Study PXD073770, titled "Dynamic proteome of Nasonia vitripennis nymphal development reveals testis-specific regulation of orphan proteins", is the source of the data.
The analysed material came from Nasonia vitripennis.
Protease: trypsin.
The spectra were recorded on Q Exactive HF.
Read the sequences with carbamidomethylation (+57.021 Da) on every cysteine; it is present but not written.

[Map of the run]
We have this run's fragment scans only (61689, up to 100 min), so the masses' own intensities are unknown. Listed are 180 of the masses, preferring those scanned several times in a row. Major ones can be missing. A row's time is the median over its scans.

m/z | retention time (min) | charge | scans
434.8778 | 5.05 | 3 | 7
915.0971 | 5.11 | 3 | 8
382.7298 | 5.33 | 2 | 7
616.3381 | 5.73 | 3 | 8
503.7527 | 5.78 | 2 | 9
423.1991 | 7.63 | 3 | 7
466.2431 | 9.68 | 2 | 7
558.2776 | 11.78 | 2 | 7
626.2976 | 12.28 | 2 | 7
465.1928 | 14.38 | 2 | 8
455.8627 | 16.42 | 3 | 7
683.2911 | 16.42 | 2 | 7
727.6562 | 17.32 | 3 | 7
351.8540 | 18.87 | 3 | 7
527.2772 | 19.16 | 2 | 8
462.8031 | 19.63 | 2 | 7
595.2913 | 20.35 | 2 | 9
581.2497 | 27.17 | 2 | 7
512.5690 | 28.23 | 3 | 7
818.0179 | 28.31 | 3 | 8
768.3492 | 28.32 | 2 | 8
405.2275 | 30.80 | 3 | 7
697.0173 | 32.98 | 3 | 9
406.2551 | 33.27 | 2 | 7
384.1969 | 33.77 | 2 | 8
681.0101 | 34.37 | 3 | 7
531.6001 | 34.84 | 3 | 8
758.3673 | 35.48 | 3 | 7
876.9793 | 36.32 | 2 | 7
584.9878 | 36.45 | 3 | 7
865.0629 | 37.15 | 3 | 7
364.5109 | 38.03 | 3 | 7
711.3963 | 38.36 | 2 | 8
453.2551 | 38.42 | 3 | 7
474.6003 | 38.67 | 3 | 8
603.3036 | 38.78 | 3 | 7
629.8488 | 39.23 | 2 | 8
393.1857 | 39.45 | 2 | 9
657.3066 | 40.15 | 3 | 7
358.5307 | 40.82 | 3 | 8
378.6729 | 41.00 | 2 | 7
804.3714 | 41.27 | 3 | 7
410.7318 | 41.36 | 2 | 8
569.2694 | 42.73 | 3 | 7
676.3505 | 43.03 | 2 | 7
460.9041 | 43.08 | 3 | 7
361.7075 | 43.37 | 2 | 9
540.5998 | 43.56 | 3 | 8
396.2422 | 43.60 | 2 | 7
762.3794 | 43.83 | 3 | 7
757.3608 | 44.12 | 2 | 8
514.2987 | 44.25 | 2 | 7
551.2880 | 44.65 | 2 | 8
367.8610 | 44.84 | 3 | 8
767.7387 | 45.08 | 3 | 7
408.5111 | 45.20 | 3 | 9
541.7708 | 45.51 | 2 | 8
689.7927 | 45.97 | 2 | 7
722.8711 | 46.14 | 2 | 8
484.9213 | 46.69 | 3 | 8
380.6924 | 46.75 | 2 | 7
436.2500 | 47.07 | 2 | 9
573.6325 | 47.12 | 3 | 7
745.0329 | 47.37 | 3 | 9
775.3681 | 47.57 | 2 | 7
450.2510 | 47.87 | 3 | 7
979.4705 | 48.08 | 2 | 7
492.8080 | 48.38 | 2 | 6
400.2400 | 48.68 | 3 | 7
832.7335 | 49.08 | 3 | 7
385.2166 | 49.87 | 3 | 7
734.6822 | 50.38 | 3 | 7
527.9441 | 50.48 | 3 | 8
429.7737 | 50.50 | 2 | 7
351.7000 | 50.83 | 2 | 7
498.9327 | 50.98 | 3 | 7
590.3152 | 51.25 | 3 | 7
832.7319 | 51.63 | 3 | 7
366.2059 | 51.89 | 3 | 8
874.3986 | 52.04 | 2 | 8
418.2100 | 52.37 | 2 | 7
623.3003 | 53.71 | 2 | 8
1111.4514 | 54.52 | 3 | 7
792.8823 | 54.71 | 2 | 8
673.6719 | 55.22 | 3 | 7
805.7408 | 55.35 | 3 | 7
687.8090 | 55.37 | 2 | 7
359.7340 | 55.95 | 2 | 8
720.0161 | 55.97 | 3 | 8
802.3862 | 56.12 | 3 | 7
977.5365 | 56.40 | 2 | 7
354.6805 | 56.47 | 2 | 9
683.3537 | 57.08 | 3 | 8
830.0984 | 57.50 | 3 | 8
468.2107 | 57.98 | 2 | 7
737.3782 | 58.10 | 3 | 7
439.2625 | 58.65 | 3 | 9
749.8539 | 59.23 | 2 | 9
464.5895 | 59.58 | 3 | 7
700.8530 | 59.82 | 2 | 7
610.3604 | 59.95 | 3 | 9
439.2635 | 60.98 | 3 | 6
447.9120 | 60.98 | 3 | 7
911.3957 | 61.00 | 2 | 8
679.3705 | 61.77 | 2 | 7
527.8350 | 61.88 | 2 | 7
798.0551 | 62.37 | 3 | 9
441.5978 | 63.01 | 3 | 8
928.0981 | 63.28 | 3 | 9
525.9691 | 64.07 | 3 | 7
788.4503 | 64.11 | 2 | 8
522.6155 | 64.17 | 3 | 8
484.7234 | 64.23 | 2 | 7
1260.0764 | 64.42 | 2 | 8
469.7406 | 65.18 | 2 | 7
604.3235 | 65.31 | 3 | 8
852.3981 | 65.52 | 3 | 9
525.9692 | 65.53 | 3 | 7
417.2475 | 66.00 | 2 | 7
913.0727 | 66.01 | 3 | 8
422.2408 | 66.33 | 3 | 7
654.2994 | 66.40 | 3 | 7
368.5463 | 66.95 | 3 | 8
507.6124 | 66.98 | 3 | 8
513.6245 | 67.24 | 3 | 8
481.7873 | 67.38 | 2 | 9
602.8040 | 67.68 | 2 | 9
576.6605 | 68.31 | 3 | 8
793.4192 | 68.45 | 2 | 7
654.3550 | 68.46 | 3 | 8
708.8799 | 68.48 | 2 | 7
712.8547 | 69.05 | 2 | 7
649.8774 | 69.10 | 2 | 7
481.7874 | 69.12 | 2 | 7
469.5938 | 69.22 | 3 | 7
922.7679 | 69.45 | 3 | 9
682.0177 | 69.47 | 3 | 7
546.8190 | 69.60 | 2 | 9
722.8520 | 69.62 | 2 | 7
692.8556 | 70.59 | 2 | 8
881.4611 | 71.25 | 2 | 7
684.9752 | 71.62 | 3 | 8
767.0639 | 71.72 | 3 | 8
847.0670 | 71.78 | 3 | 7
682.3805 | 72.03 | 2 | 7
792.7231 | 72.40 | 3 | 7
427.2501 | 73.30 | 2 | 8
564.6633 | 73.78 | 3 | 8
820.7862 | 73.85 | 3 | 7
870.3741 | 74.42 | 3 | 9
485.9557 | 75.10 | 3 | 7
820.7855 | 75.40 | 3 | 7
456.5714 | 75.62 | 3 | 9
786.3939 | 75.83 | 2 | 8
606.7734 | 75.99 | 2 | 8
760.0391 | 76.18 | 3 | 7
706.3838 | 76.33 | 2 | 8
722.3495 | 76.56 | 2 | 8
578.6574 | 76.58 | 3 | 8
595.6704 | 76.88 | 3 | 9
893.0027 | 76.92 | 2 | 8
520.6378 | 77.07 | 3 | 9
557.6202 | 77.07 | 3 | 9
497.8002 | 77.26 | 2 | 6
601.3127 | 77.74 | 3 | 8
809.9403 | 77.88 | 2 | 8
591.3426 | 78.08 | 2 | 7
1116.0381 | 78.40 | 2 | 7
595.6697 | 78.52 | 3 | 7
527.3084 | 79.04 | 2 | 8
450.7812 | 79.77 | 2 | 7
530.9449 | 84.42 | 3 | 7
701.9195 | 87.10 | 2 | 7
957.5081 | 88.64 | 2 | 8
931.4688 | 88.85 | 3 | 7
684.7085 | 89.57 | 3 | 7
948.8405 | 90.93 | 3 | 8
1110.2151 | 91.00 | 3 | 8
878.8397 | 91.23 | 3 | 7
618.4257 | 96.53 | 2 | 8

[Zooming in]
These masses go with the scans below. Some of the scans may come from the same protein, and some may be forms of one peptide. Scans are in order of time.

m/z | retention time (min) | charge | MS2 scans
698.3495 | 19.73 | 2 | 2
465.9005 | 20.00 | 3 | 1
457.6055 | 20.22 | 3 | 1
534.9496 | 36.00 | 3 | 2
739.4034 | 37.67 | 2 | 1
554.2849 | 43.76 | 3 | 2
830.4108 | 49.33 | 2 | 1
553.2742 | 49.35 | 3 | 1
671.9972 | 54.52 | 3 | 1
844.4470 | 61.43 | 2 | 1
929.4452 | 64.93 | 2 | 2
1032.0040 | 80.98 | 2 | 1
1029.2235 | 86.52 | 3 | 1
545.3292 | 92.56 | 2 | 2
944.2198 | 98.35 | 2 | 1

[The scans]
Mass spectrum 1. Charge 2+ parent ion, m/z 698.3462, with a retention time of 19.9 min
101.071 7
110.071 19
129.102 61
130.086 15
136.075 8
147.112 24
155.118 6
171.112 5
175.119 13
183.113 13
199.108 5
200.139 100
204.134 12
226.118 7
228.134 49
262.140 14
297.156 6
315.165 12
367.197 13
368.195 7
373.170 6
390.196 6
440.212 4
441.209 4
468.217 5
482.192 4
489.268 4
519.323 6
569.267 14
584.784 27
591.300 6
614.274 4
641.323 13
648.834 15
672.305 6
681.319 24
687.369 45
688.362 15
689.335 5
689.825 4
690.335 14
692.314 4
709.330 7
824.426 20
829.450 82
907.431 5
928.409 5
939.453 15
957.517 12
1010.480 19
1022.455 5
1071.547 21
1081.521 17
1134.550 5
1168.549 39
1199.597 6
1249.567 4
Call: NLSAADHPTVQDK
Confidence in the match: confident, 99%
Protein: Methylosome protein 50 (A0A7M7G125)
Fragment annotation:
| m/z | ion |
|---|---|
| 101.071 | Q immonium |
| 110.071 | H immonium |
| 129.102 | y1-H2O+ |
| 130.086 | y1-NH3+ |
| 147.112 | y1+ |
| 171.112 | int(PT-CO) |
| 199.108 | int(PT) |
| 200.139 | a2+ |
| 228.134 | b2+ |
| 262.140 | y2+ |
| 297.156 | b3-H2O+ |
| 315.165 | b3+ |
| 368.195 | b4-H2O+ |
| 373.170 | y3-NH3+ |
| 390.196 | y3+ |
| 440.212 | b5-NH3+ |
| 489.268 | y4+ |
| 584.784 | y11++ |
| 641.323 | y12++ |
| 687.369 | y6+ |
| 689.335 | parent-H2O++ |
| 689.825 | parent-NH3++ |
| 709.330 | b7+ |
| 824.426 | y7+ |
| 907.431 | b9+ |
| 939.453 | y8+ |
| 1010.480 | y9+ |
| 1081.521 | y10+ |
| 1134.550 | b11+ |
| 1168.549 | y11+ |
| 1249.567 | b12+ |

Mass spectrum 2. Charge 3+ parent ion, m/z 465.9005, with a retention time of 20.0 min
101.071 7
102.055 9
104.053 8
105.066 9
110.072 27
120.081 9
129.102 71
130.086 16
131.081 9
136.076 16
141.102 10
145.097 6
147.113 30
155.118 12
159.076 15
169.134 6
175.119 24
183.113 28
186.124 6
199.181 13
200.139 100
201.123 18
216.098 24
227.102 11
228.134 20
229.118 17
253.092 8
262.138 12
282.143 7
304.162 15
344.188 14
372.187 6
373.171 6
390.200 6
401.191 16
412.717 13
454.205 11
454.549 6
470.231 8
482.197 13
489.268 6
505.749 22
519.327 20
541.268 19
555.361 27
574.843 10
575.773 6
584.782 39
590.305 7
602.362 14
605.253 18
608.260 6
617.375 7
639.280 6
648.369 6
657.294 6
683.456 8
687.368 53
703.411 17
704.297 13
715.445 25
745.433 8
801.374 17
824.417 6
The same neutral mass as scan 1, in a different charge state and at about the same time. Recurring here: that scan's b2+, y1+, y2+, y3+, y4+, y6+, y7+ and y11++.
Call: NLSAADHPTVQDK
Confidence in the match: confident, 99%
Protein: Methylosome protein 50 (A0A7M7G125)
Fragment annotation:
| m/z | ion |
|---|---|
| 101.071 | Q immonium |
| 110.072 | H immonium |
| 129.102 | y1-H2O+ |
| 130.086 | y1-NH3+ |
| 131.081 | int(SA-CO) |
| 147.113 | y1+ |
| 159.076 | int(SA) |
| 183.113 | int(LS-H2O) |
| 200.139 | a2+ |
| 201.123 | int(LS) |
| 228.134 | b2+ |
| 253.092 | int(DH) |
| 262.138 | y2+ |
| 344.188 | y6++ |
| 372.187 | y3-H2O+ |
| 373.171 | y3-NH3+ |
| 390.200 | y3+ |
| 412.717 | y7++ |
| 470.231 | y8++ |
| 489.268 | y4+ |
| 505.749 | y9++ |
| 541.268 | y10++ |
| 575.773 | y11-H2O++ |
| 584.782 | y11++ |
| 687.368 | y6+ |
| 824.417 | y7+ |

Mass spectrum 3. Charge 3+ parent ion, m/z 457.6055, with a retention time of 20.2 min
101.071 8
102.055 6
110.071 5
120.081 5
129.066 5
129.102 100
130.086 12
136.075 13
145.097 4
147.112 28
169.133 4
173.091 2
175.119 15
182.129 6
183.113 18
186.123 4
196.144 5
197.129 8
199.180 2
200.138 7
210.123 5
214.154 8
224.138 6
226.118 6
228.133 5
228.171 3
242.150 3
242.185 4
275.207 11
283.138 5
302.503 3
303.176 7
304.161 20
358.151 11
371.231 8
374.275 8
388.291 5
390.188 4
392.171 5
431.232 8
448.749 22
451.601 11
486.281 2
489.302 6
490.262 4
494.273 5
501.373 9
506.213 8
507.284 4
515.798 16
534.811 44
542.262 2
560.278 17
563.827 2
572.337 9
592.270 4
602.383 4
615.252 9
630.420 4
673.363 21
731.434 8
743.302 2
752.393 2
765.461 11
Call: QVINGKEIDVKK
Confidence in the match: confident, 99%
Protein: RRM domain-containing protein (100119193, A0A7M7H8J1)
Fragment annotation:
| m/z | ion |
|---|---|
| 101.071 | a1+ |
| 102.055 | E immonium |
| 129.102 | y1-H2O+ |
| 130.086 | y1-NH3+ |
| 147.112 | y1+ |
| 200.138 | a2+ |
| 210.123 | b2-H2O+ |
| 228.133 | b2+ |
| 275.207 | y2+ |
| 371.231 | int(KEI) |
| 374.275 | y3+ |
| 451.601 | parent-H2O+++ |
| 489.302 | y4+ |
| 490.262 | b9-H2O++ |
| 494.273 | b5-H2O+ |
| 507.284 | y9-NH3++ |
| 515.798 | y9++ |
| 563.827 | y10-NH3++ |
| 572.337 | y10++ |
| 602.383 | y5+ |
| 731.434 | y6+ |
| 752.393 | b7-NH3+ |
Further peaks fit a co-eluting peptide: QIIEQAGR [z=2] - y1+ 175.119, b2+ 242.150, y3+ 303.176, y4+ 431.232, y5+ 560.278, y6+ 673.363

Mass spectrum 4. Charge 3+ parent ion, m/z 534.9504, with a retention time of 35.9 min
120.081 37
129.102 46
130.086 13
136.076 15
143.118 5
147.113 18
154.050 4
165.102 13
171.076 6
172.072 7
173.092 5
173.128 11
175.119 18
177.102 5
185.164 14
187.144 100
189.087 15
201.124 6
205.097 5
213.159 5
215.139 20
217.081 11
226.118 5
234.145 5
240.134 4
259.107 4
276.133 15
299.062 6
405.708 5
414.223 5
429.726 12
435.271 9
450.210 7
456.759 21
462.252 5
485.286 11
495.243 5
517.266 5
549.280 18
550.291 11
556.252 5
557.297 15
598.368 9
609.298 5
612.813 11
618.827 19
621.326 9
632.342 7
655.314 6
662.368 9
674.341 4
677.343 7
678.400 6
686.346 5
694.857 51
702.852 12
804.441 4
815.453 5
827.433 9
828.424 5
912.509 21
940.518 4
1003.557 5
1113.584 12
Call: TIFQSNPHKDFIR
Confidence in the match: confident, 99%
Protein: Methylosome protein 50 (A0A7M7G125)
Fragment annotation:
| m/z | ion |
|---|---|
| 120.081 | F immonium |
| 175.119 | y1+ |
| 187.144 | a2+ |
| 215.139 | b2+ |
| 276.133 | int(FQ) |
| 435.271 | y3+ |
| 456.759 | y7++ |
| 550.291 | y4+ |
| 557.297 | y9++ |
| 612.813 | y10-NH3++ |
| 621.326 | y10++ |
| 678.400 | y5+ |
| 686.346 | y11-NH3++ |
| 694.857 | y11++ |
| 815.453 | y6+ |
| 912.509 | y7+ |
| 1113.584 | y9+ |

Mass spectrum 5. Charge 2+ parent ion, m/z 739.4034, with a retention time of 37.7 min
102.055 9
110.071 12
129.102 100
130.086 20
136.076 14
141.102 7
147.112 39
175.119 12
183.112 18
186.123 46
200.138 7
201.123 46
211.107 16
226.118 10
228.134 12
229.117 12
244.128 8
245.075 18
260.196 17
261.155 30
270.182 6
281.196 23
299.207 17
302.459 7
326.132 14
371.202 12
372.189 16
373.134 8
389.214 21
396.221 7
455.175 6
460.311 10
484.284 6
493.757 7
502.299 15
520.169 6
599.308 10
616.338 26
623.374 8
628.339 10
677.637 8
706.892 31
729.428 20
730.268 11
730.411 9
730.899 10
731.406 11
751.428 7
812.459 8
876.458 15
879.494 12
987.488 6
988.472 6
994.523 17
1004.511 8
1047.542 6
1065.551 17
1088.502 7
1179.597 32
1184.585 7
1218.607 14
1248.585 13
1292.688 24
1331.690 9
Call: GKLNADQQYSLIK
Confidence in the match: confident, 99%
Protein: Lambda-crystallin (100116345, A0A7M7G2J4)
Fragment annotation:
| m/z | ion |
|---|---|
| 129.102 | y1-H2O+ |
| 130.086 | y1-NH3+ |
| 136.076 | Y immonium |
| 147.112 | y1+ |
| 186.123 | b2+ |
| 260.196 | y2+ |
| 281.196 | b3-H2O+ |
| 299.207 | b3+ |
| 396.221 | b4-NH3+ |
| 460.311 | y4+ |
| 484.284 | b5+ |
| 599.308 | b6+ |
| 623.374 | y5+ |
| 751.428 | y6+ |
| 879.494 | y7+ |
| 994.523 | y8+ |
| 1047.542 | y9-H2O+ |
| 1065.551 | y9+ |
| 1088.502 | b10-NH3+ |
| 1179.597 | y10+ |
| 1218.607 | b11+ |
| 1292.688 | y11+ |
| 1331.690 | b12+ |
Further peaks fit a co-eluting peptide: EVDEQM(ox)LNIQNK [z=2] - b2+ 229.117, y2+ 261.155, y3+ 389.214, y4+ 502.299, y5+ 616.338, y6+ 729.428, y7+ 876.458, y8+ 1004.511, y10+ 1248.585

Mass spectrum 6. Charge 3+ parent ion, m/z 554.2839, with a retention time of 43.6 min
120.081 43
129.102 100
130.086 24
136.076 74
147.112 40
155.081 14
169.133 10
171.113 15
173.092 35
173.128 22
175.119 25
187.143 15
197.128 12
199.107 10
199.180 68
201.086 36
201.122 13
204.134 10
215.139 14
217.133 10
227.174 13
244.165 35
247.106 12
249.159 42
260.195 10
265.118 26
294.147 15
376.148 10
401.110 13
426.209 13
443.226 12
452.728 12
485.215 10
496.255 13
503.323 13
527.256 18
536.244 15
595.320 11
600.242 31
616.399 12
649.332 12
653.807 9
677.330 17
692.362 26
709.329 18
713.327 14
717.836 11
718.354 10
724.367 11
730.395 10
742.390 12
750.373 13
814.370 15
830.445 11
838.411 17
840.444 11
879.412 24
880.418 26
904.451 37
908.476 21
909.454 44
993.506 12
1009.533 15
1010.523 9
Call: LIQECIPERIDM(ox)K
Confidence in the match: fairly confident, 85%
Protein: Lambda-crystallin (100116345, A0A7M7G2J4)
Fragment annotation:
| m/z | ion |
|---|---|
| 129.102 | y1-H2O+ |
| 130.086 | y1-NH3+ |
| 147.112 | y1+ |
| 199.180 | a2+ |
| 227.174 | b2+ |
| 294.147 | y2+ |
| 452.728 | y7++ |
| 653.807 | y10++ |
| 709.329 | y11-NH3++ |
| 717.836 | y11++ |
| 904.451 | y7+ |

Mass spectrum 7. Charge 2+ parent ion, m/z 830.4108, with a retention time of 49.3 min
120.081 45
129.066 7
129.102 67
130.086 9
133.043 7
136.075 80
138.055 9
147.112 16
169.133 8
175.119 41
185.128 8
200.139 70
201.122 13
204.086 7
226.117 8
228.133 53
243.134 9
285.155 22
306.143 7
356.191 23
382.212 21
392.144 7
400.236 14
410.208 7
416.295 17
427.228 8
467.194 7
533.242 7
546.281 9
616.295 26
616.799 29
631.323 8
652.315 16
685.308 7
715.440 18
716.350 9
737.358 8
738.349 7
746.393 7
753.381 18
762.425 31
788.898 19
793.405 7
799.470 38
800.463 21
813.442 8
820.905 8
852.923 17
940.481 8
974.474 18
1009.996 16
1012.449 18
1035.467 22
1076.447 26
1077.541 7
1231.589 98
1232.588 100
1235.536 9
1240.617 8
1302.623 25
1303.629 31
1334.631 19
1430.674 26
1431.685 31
Call: NIGAAPVCESIHFSR isolated at M+2
Confidence in the match: confident, 99%
Protein: Methylosome protein 50 (A0A7M7G125)
Fragment annotation:
| m/z | ion |
|---|---|
| 120.081 | F immonium |
| 129.066 | int(GA) |
| 133.043 | C(cam) immonium |
| 175.119 | y1+ |
| 200.139 | a2+ |
| 201.122 | int(SI) |
| 228.133 | b2+ |
| 285.155 | b3+ |
| 356.191 | b4+ |
| 410.208 | b5-NH3+ |
| 427.228 | b5+ |
| 546.281 | y4+ |
| 616.295 | y10++ |
| 616.799 | y10++ 13C |
| 746.393 | y6+ |
| 1035.467 | y8+ |
| 1231.589 | y10+ |
| 1232.588 | y10+ 13C |
| 1302.623 | y11+ |
| 1303.629 | y11+ 13C |
| 1430.674 | y13+ |
| 1431.685 | y13+ 13C |

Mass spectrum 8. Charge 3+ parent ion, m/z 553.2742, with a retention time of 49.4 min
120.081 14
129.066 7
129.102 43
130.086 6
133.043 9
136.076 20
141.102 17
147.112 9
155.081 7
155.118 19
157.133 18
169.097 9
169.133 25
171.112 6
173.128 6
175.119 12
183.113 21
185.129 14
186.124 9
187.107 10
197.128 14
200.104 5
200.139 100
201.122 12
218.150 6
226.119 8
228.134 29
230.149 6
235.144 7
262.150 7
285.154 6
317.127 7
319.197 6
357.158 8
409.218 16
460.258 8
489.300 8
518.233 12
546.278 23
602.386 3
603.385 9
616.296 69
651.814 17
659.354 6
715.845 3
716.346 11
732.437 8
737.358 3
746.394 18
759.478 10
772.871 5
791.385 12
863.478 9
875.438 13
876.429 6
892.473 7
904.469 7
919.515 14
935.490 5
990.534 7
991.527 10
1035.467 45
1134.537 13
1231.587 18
Call: NIGAAPVCESIHFSR
Confidence in the match: confident, 99%
Protein: Methylosome protein 50 (A0A7M7G125)
Fragment annotation:
| m/z | ion |
|---|---|
| 120.081 | F immonium |
| 129.066 | int(GA) |
| 133.043 | C(cam) immonium |
| 141.102 | int(AP-CO) |
| 169.097 | int(AP) |
| 169.133 | int(PV-CO) |
| 171.112 | int(IG) |
| 173.128 | int(SI-CO) |
| 175.119 | y1+ |
| 183.113 | int(SI-H2O) |
| 197.128 | int(PV) |
| 200.104 | int(GAA) |
| 200.139 | a2+ |
| 201.122 | int(SI) |
| 228.134 | b2+ |
| 262.150 | y2+ |
| 285.154 | b3+ |
| 357.158 | int(PVC) |
| 409.218 | y3+ |
| 518.233 | y8++ |
| 546.278 | y4+ |
| 616.296 | y10++ |
| 651.814 | y11++ |
| 659.354 | y5+ |
| 715.845 | y13++ |
| 746.394 | y6+ |
| 875.438 | y7+ |
| 1035.467 | y8+ |
| 1134.537 | y9+ |
| 1231.587 | y10+ |

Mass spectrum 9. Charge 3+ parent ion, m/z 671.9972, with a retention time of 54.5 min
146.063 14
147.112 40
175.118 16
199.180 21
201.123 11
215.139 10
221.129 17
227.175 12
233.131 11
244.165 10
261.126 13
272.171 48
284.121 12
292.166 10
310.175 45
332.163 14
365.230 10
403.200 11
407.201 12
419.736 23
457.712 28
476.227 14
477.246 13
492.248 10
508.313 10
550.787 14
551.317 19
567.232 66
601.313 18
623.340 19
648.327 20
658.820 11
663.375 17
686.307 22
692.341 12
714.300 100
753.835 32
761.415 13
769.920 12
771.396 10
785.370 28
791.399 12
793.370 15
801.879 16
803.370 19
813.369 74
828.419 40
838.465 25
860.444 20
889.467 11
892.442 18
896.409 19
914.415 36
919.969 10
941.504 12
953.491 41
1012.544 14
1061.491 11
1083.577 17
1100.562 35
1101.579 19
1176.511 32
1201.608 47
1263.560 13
Call: RSYCFVTFDSKDVVYK
Confidence in the match: confident, 99%
Protein: RRM domain-containing protein (100119193, A0A7M7H8J1)
Fragment annotation:
| m/z | ion |
|---|---|
| 147.112 | y1+ |
| 201.123 | int(VT) |
| 284.121 | b4++ |
| 292.166 | y2-H2O+ |
| 310.175 | y2+ |
| 407.201 | b3+ |
| 419.736 | y7++ |
| 457.712 | b7++ |
| 477.246 | y8++ |
| 508.313 | y4+ |
| 550.787 | y9++ |
| 567.232 | b4+ |
| 601.313 | y10++ |
| 623.340 | y5+ |
| 686.307 | a5+ |
| 714.300 | b5+ |
| 753.835 | b12++ |
| 785.370 | a6+ |
| 803.370 | b13++ |
| 813.369 | b6+ |
| 838.465 | y7+ |
| 896.409 | b7-H2O+ |
| 914.415 | b7+ |
| 953.491 | y8+ |
| 1061.491 | b8+ |
| 1100.562 | y9+ |
| 1176.511 | b9+ |
| 1201.608 | y10+ |

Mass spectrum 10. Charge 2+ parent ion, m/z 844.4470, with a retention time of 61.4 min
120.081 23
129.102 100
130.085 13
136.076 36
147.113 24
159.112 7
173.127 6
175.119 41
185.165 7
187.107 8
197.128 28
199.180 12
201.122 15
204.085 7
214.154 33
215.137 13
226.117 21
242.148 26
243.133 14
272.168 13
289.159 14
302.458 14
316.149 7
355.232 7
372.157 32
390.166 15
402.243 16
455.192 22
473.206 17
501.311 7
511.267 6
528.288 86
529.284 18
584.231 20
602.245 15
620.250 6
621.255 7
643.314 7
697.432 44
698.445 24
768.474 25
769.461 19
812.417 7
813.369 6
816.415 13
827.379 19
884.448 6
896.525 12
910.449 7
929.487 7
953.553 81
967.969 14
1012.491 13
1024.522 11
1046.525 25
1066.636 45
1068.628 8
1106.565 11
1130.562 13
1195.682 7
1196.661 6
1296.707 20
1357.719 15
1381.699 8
Call: EIM(ox)TEIGQAPVVLNR isolated at M+2
Confidence in the match: confident, 99%
Protein: Lambda-crystallin (100116345, A0A7M7G2J4)
Fragment annotation:
| m/z | ion |
|---|---|
| 175.119 | y1+ |
| 215.137 | a2+ |
| 243.133 | b2+ |
| 289.159 | y2+ |
| 372.157 | b3-H2O+ |
| 390.166 | b3+ |
| 402.243 | y3+ |
| 473.206 | b4-H2O+ |
| 501.311 | y4+ |
| 602.245 | b5-H2O+ |
| 620.250 | b5+ |
| 621.255 | b5+ 13C |
| 697.432 | y6+ |
| 768.474 | y7+ |
| 896.525 | y8+ |
| 953.553 | y9+ |
| 1066.636 | y10+ |
| 1195.682 | y11+ |
| 1296.707 | y12+ |

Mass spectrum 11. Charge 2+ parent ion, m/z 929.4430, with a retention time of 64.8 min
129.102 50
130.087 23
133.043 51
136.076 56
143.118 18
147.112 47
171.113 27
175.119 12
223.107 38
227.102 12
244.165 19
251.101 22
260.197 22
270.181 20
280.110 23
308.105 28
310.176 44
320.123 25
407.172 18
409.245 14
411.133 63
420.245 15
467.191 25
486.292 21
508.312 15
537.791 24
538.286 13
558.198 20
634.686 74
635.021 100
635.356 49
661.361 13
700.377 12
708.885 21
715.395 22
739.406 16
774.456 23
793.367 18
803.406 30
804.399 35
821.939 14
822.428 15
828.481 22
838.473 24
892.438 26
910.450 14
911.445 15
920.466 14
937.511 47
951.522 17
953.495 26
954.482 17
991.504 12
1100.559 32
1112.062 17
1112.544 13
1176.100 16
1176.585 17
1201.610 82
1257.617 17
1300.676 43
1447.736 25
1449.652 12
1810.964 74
Relative to scan 9, the neutral mass is about 156.10 Da lighter. Shared peaks include that scan's y1+, y2+, y4+, y7+, y8+, y9+ and y10+. Shifted by that mass: that scan's b3+ to 251.101 (b2+ here), b4+ to 411.133 (b3+ here), b5+ to 558.198 (b4+ here).
Call: SYCFVTFDSKDVVYK
Confidence in the match: confident, 99%
Protein: RRM domain-containing protein (100119193, A0A7M7H8J1)
Fragment annotation:
| m/z | ion |
|---|---|
| 129.102 | y1-H2O+ |
| 130.087 | y1-NH3+ |
| 133.043 | C(cam) immonium |
| 136.076 | Y immonium |
| 147.112 | y1+ |
| 223.107 | a2+ |
| 251.101 | b2+ |
| 310.176 | y2+ |
| 407.172 | int(CFV) |
| 409.245 | y3+ |
| 411.133 | b3+ |
| 508.312 | y4+ |
| 558.198 | b4+ |
| 804.399 | y13++ |
| 838.473 | y7+ |
| 953.495 | y8+ |
| 1100.559 | y9+ |
| 1201.610 | y10+ |
| 1300.676 | y11+ |
| 1447.736 | y12+ |

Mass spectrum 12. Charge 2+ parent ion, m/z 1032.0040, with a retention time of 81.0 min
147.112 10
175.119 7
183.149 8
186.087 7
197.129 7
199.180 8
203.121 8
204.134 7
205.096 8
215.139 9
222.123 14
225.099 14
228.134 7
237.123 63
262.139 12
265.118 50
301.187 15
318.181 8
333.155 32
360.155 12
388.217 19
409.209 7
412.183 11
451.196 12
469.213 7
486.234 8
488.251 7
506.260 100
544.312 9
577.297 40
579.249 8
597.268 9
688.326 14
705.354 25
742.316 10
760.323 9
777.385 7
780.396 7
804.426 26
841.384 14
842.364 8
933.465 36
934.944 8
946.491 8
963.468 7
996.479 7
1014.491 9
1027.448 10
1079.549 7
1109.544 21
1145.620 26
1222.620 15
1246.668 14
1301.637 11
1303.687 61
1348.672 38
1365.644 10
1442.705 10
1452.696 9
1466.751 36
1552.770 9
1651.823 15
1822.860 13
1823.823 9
Call: TYFGQYGTIVEVQAPFDK
Confidence in the match: fairly confident, 90%
Protein: RRM domain-containing protein (100119193, A0A7M7H8J1)
Fragment annotation:
| m/z | ion |
|---|---|
| 147.112 | y1+ |
| 186.087 | int(GQ) |
| 197.129 | int(TI-H2O) |
| 205.096 | int(FG) |
| 215.139 | int(TI) |
| 228.134 | int(VQ) |
| 237.123 | a2+ |
| 262.139 | y2+ |
| 265.118 | b2+ |
| 333.155 | int(FGQ) |
| 360.155 | int(PFD) |
| 409.209 | y3+ |
| 412.183 | b3+ |
| 451.196 | b4-H2O+ |
| 469.213 | b4+ |
| 488.251 | y4-H2O+ |
| 506.260 | y4+ |
| 577.297 | y5+ |
| 579.249 | b5-H2O+ |
| 597.268 | b5+ |
| 688.326 | y6-NH3+ |
| 705.354 | y6+ |
| 742.316 | b6-H2O+ |
| 760.323 | b6+ |
| 804.426 | y7+ |
| 933.465 | y8+ |
| 1145.620 | y10+ |
| 1246.668 | y11+ |
| 1303.687 | y12+ |
| 1466.751 | y13+ |
| 1651.823 | y15+ |

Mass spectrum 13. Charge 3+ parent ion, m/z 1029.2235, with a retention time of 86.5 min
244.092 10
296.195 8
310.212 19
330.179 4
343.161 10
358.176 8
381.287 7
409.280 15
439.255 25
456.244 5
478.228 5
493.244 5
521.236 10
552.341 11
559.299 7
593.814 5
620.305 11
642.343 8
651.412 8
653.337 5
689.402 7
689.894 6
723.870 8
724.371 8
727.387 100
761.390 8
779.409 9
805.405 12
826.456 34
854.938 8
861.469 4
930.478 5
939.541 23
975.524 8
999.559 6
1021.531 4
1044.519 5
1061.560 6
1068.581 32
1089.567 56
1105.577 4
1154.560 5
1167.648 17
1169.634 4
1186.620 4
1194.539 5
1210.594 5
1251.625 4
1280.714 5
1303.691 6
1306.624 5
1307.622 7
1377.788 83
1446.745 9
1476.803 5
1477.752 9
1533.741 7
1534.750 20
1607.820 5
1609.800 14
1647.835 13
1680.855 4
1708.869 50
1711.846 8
Call: DQVIVSHPVNPPYYVPLVEIVPAPWTR
Confidence in the match: confident, 99%
Protein: Lambda-crystallin (100116345, A0A7M7G2J4)
Fragment annotation:
| m/z | ion |
|---|---|
| 244.092 | b2+ |
| 343.161 | b3+ |
| 358.176 | int(PPY) |
| 439.255 | int(PLVE) |
| 456.244 | b4+ |
| 521.236 | int(PPYY) |
| 552.341 | int(PLVEI) |
| 559.299 | y4+ |
| 593.814 | b11++ |
| 620.305 | int(PPYYV) |
| 642.343 | b6+ |
| 689.402 | y12++ |
| 723.870 | b13++ |
| 724.371 | b13++ 13C |
| 727.387 | y6+ |
| 761.390 | b7-H2O+ |
| 779.409 | b7+ |
| 805.405 | b14++ |
| 826.456 | y7+ |
| 854.938 | b15++ |
| 939.541 | y8+ |
| 975.524 | b9+ |
| 1068.581 | y9+ |
| 1089.567 | b10+ |
| 1167.648 | y10+ |
| 1186.620 | b11+ |
| 1377.788 | y12+ |
| 1446.745 | b13+ |
| 1476.803 | y26-H2O++ |
| 1609.800 | b14+ |
| 1708.869 | b15+ |
Further peaks fit a co-eluting peptide: LPVVIGGLLDVDCSEDIIK [z=2] - b3+ 310.212, b4+ 409.280, y11+ 1306.624, y14+ 1533.741

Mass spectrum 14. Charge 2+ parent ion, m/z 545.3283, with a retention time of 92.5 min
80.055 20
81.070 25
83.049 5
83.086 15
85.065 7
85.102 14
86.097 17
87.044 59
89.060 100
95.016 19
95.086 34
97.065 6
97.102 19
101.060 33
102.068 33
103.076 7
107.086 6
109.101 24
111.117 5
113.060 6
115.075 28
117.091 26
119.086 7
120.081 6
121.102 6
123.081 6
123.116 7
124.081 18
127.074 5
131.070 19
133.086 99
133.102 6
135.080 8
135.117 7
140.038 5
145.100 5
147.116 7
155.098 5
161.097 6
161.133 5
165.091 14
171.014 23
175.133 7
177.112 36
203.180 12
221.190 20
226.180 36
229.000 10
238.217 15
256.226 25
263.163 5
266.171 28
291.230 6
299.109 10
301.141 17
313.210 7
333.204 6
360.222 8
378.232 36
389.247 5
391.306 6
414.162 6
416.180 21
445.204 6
Call: no reliable match

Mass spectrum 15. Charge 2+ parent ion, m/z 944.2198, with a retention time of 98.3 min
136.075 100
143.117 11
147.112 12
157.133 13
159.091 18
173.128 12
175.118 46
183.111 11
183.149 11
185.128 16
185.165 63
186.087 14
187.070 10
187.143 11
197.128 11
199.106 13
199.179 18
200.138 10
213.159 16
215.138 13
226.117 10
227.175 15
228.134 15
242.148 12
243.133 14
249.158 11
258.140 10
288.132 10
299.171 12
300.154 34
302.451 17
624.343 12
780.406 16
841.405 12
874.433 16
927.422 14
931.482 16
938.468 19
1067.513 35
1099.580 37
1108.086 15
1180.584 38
Call: no peptide assigned

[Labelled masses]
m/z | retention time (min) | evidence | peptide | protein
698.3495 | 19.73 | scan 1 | NLSAADHPTVQDK | Methylosome protein 50 (A0A7M7G125)
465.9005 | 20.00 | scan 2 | NLSAADHPTVQDK | Methylosome protein 50 (A0A7M7G125)
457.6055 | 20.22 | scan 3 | QVINGKEIDVKK | RRM domain-containing protein (A0A7M7H8J1)
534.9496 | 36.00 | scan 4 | TIFQSNPHKDFIR | Methylosome protein 50 (A0A7M7G125)
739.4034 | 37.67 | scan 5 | GKLNADQQYSLIK | Lambda-crystallin (A0A7M7G2J4)
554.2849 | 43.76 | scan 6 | LIQECIPERIDM(ox)K | Lambda-crystallin (A0A7M7G2J4)
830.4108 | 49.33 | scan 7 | NIGAAPVCESIHFSR isolated at M+2 | Methylosome protein 50 (A0A7M7G125)
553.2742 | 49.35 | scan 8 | NIGAAPVCESIHFSR | Methylosome protein 50 (A0A7M7G125)
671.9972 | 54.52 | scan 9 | RSYCFVTFDSKDVVYK | RRM domain-containing protein (A0A7M7H8J1)
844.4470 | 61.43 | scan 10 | EIM(ox)TEIGQAPVVLNR isolated at M+2 | Lambda-crystallin (A0A7M7G2J4)
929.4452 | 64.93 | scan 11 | SYCFVTFDSKDVVYK | RRM domain-containing protein (A0A7M7H8J1)
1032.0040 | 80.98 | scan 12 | TYFGQYGTIVEVQAPFDK | RRM domain-containing protein (A0A7M7H8J1)
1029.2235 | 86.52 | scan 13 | DQVIVSHPVNPPYYVPLVEIVPAPWTR | Lambda-crystallin (A0A7M7G2J4)
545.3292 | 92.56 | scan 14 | not assigned | -
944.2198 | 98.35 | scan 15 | not assigned | -

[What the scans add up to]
- Scans 1, 2, 4, 7 and 8: 3 peptides of Methylosome protein 50 (A0A7M7G125). These scans cover residues 19-31, 250-264 and 299-311 of its 337 residues.
- Scans 3, 9, 11 and 12: 4 peptides of RRM domain-containing protein (100119193, A0A7M7H8J1). These scans cover residues 255-272, 278-293 and 300-311 of its 392 residues.
- Scans 5, 6, 10 and 13: 4 peptides of Lambda-crystallin (100116345, A0A7M7G2J4). These scans cover residues 63-75, 89-101, 138-164 and 173-187 of its 317 residues.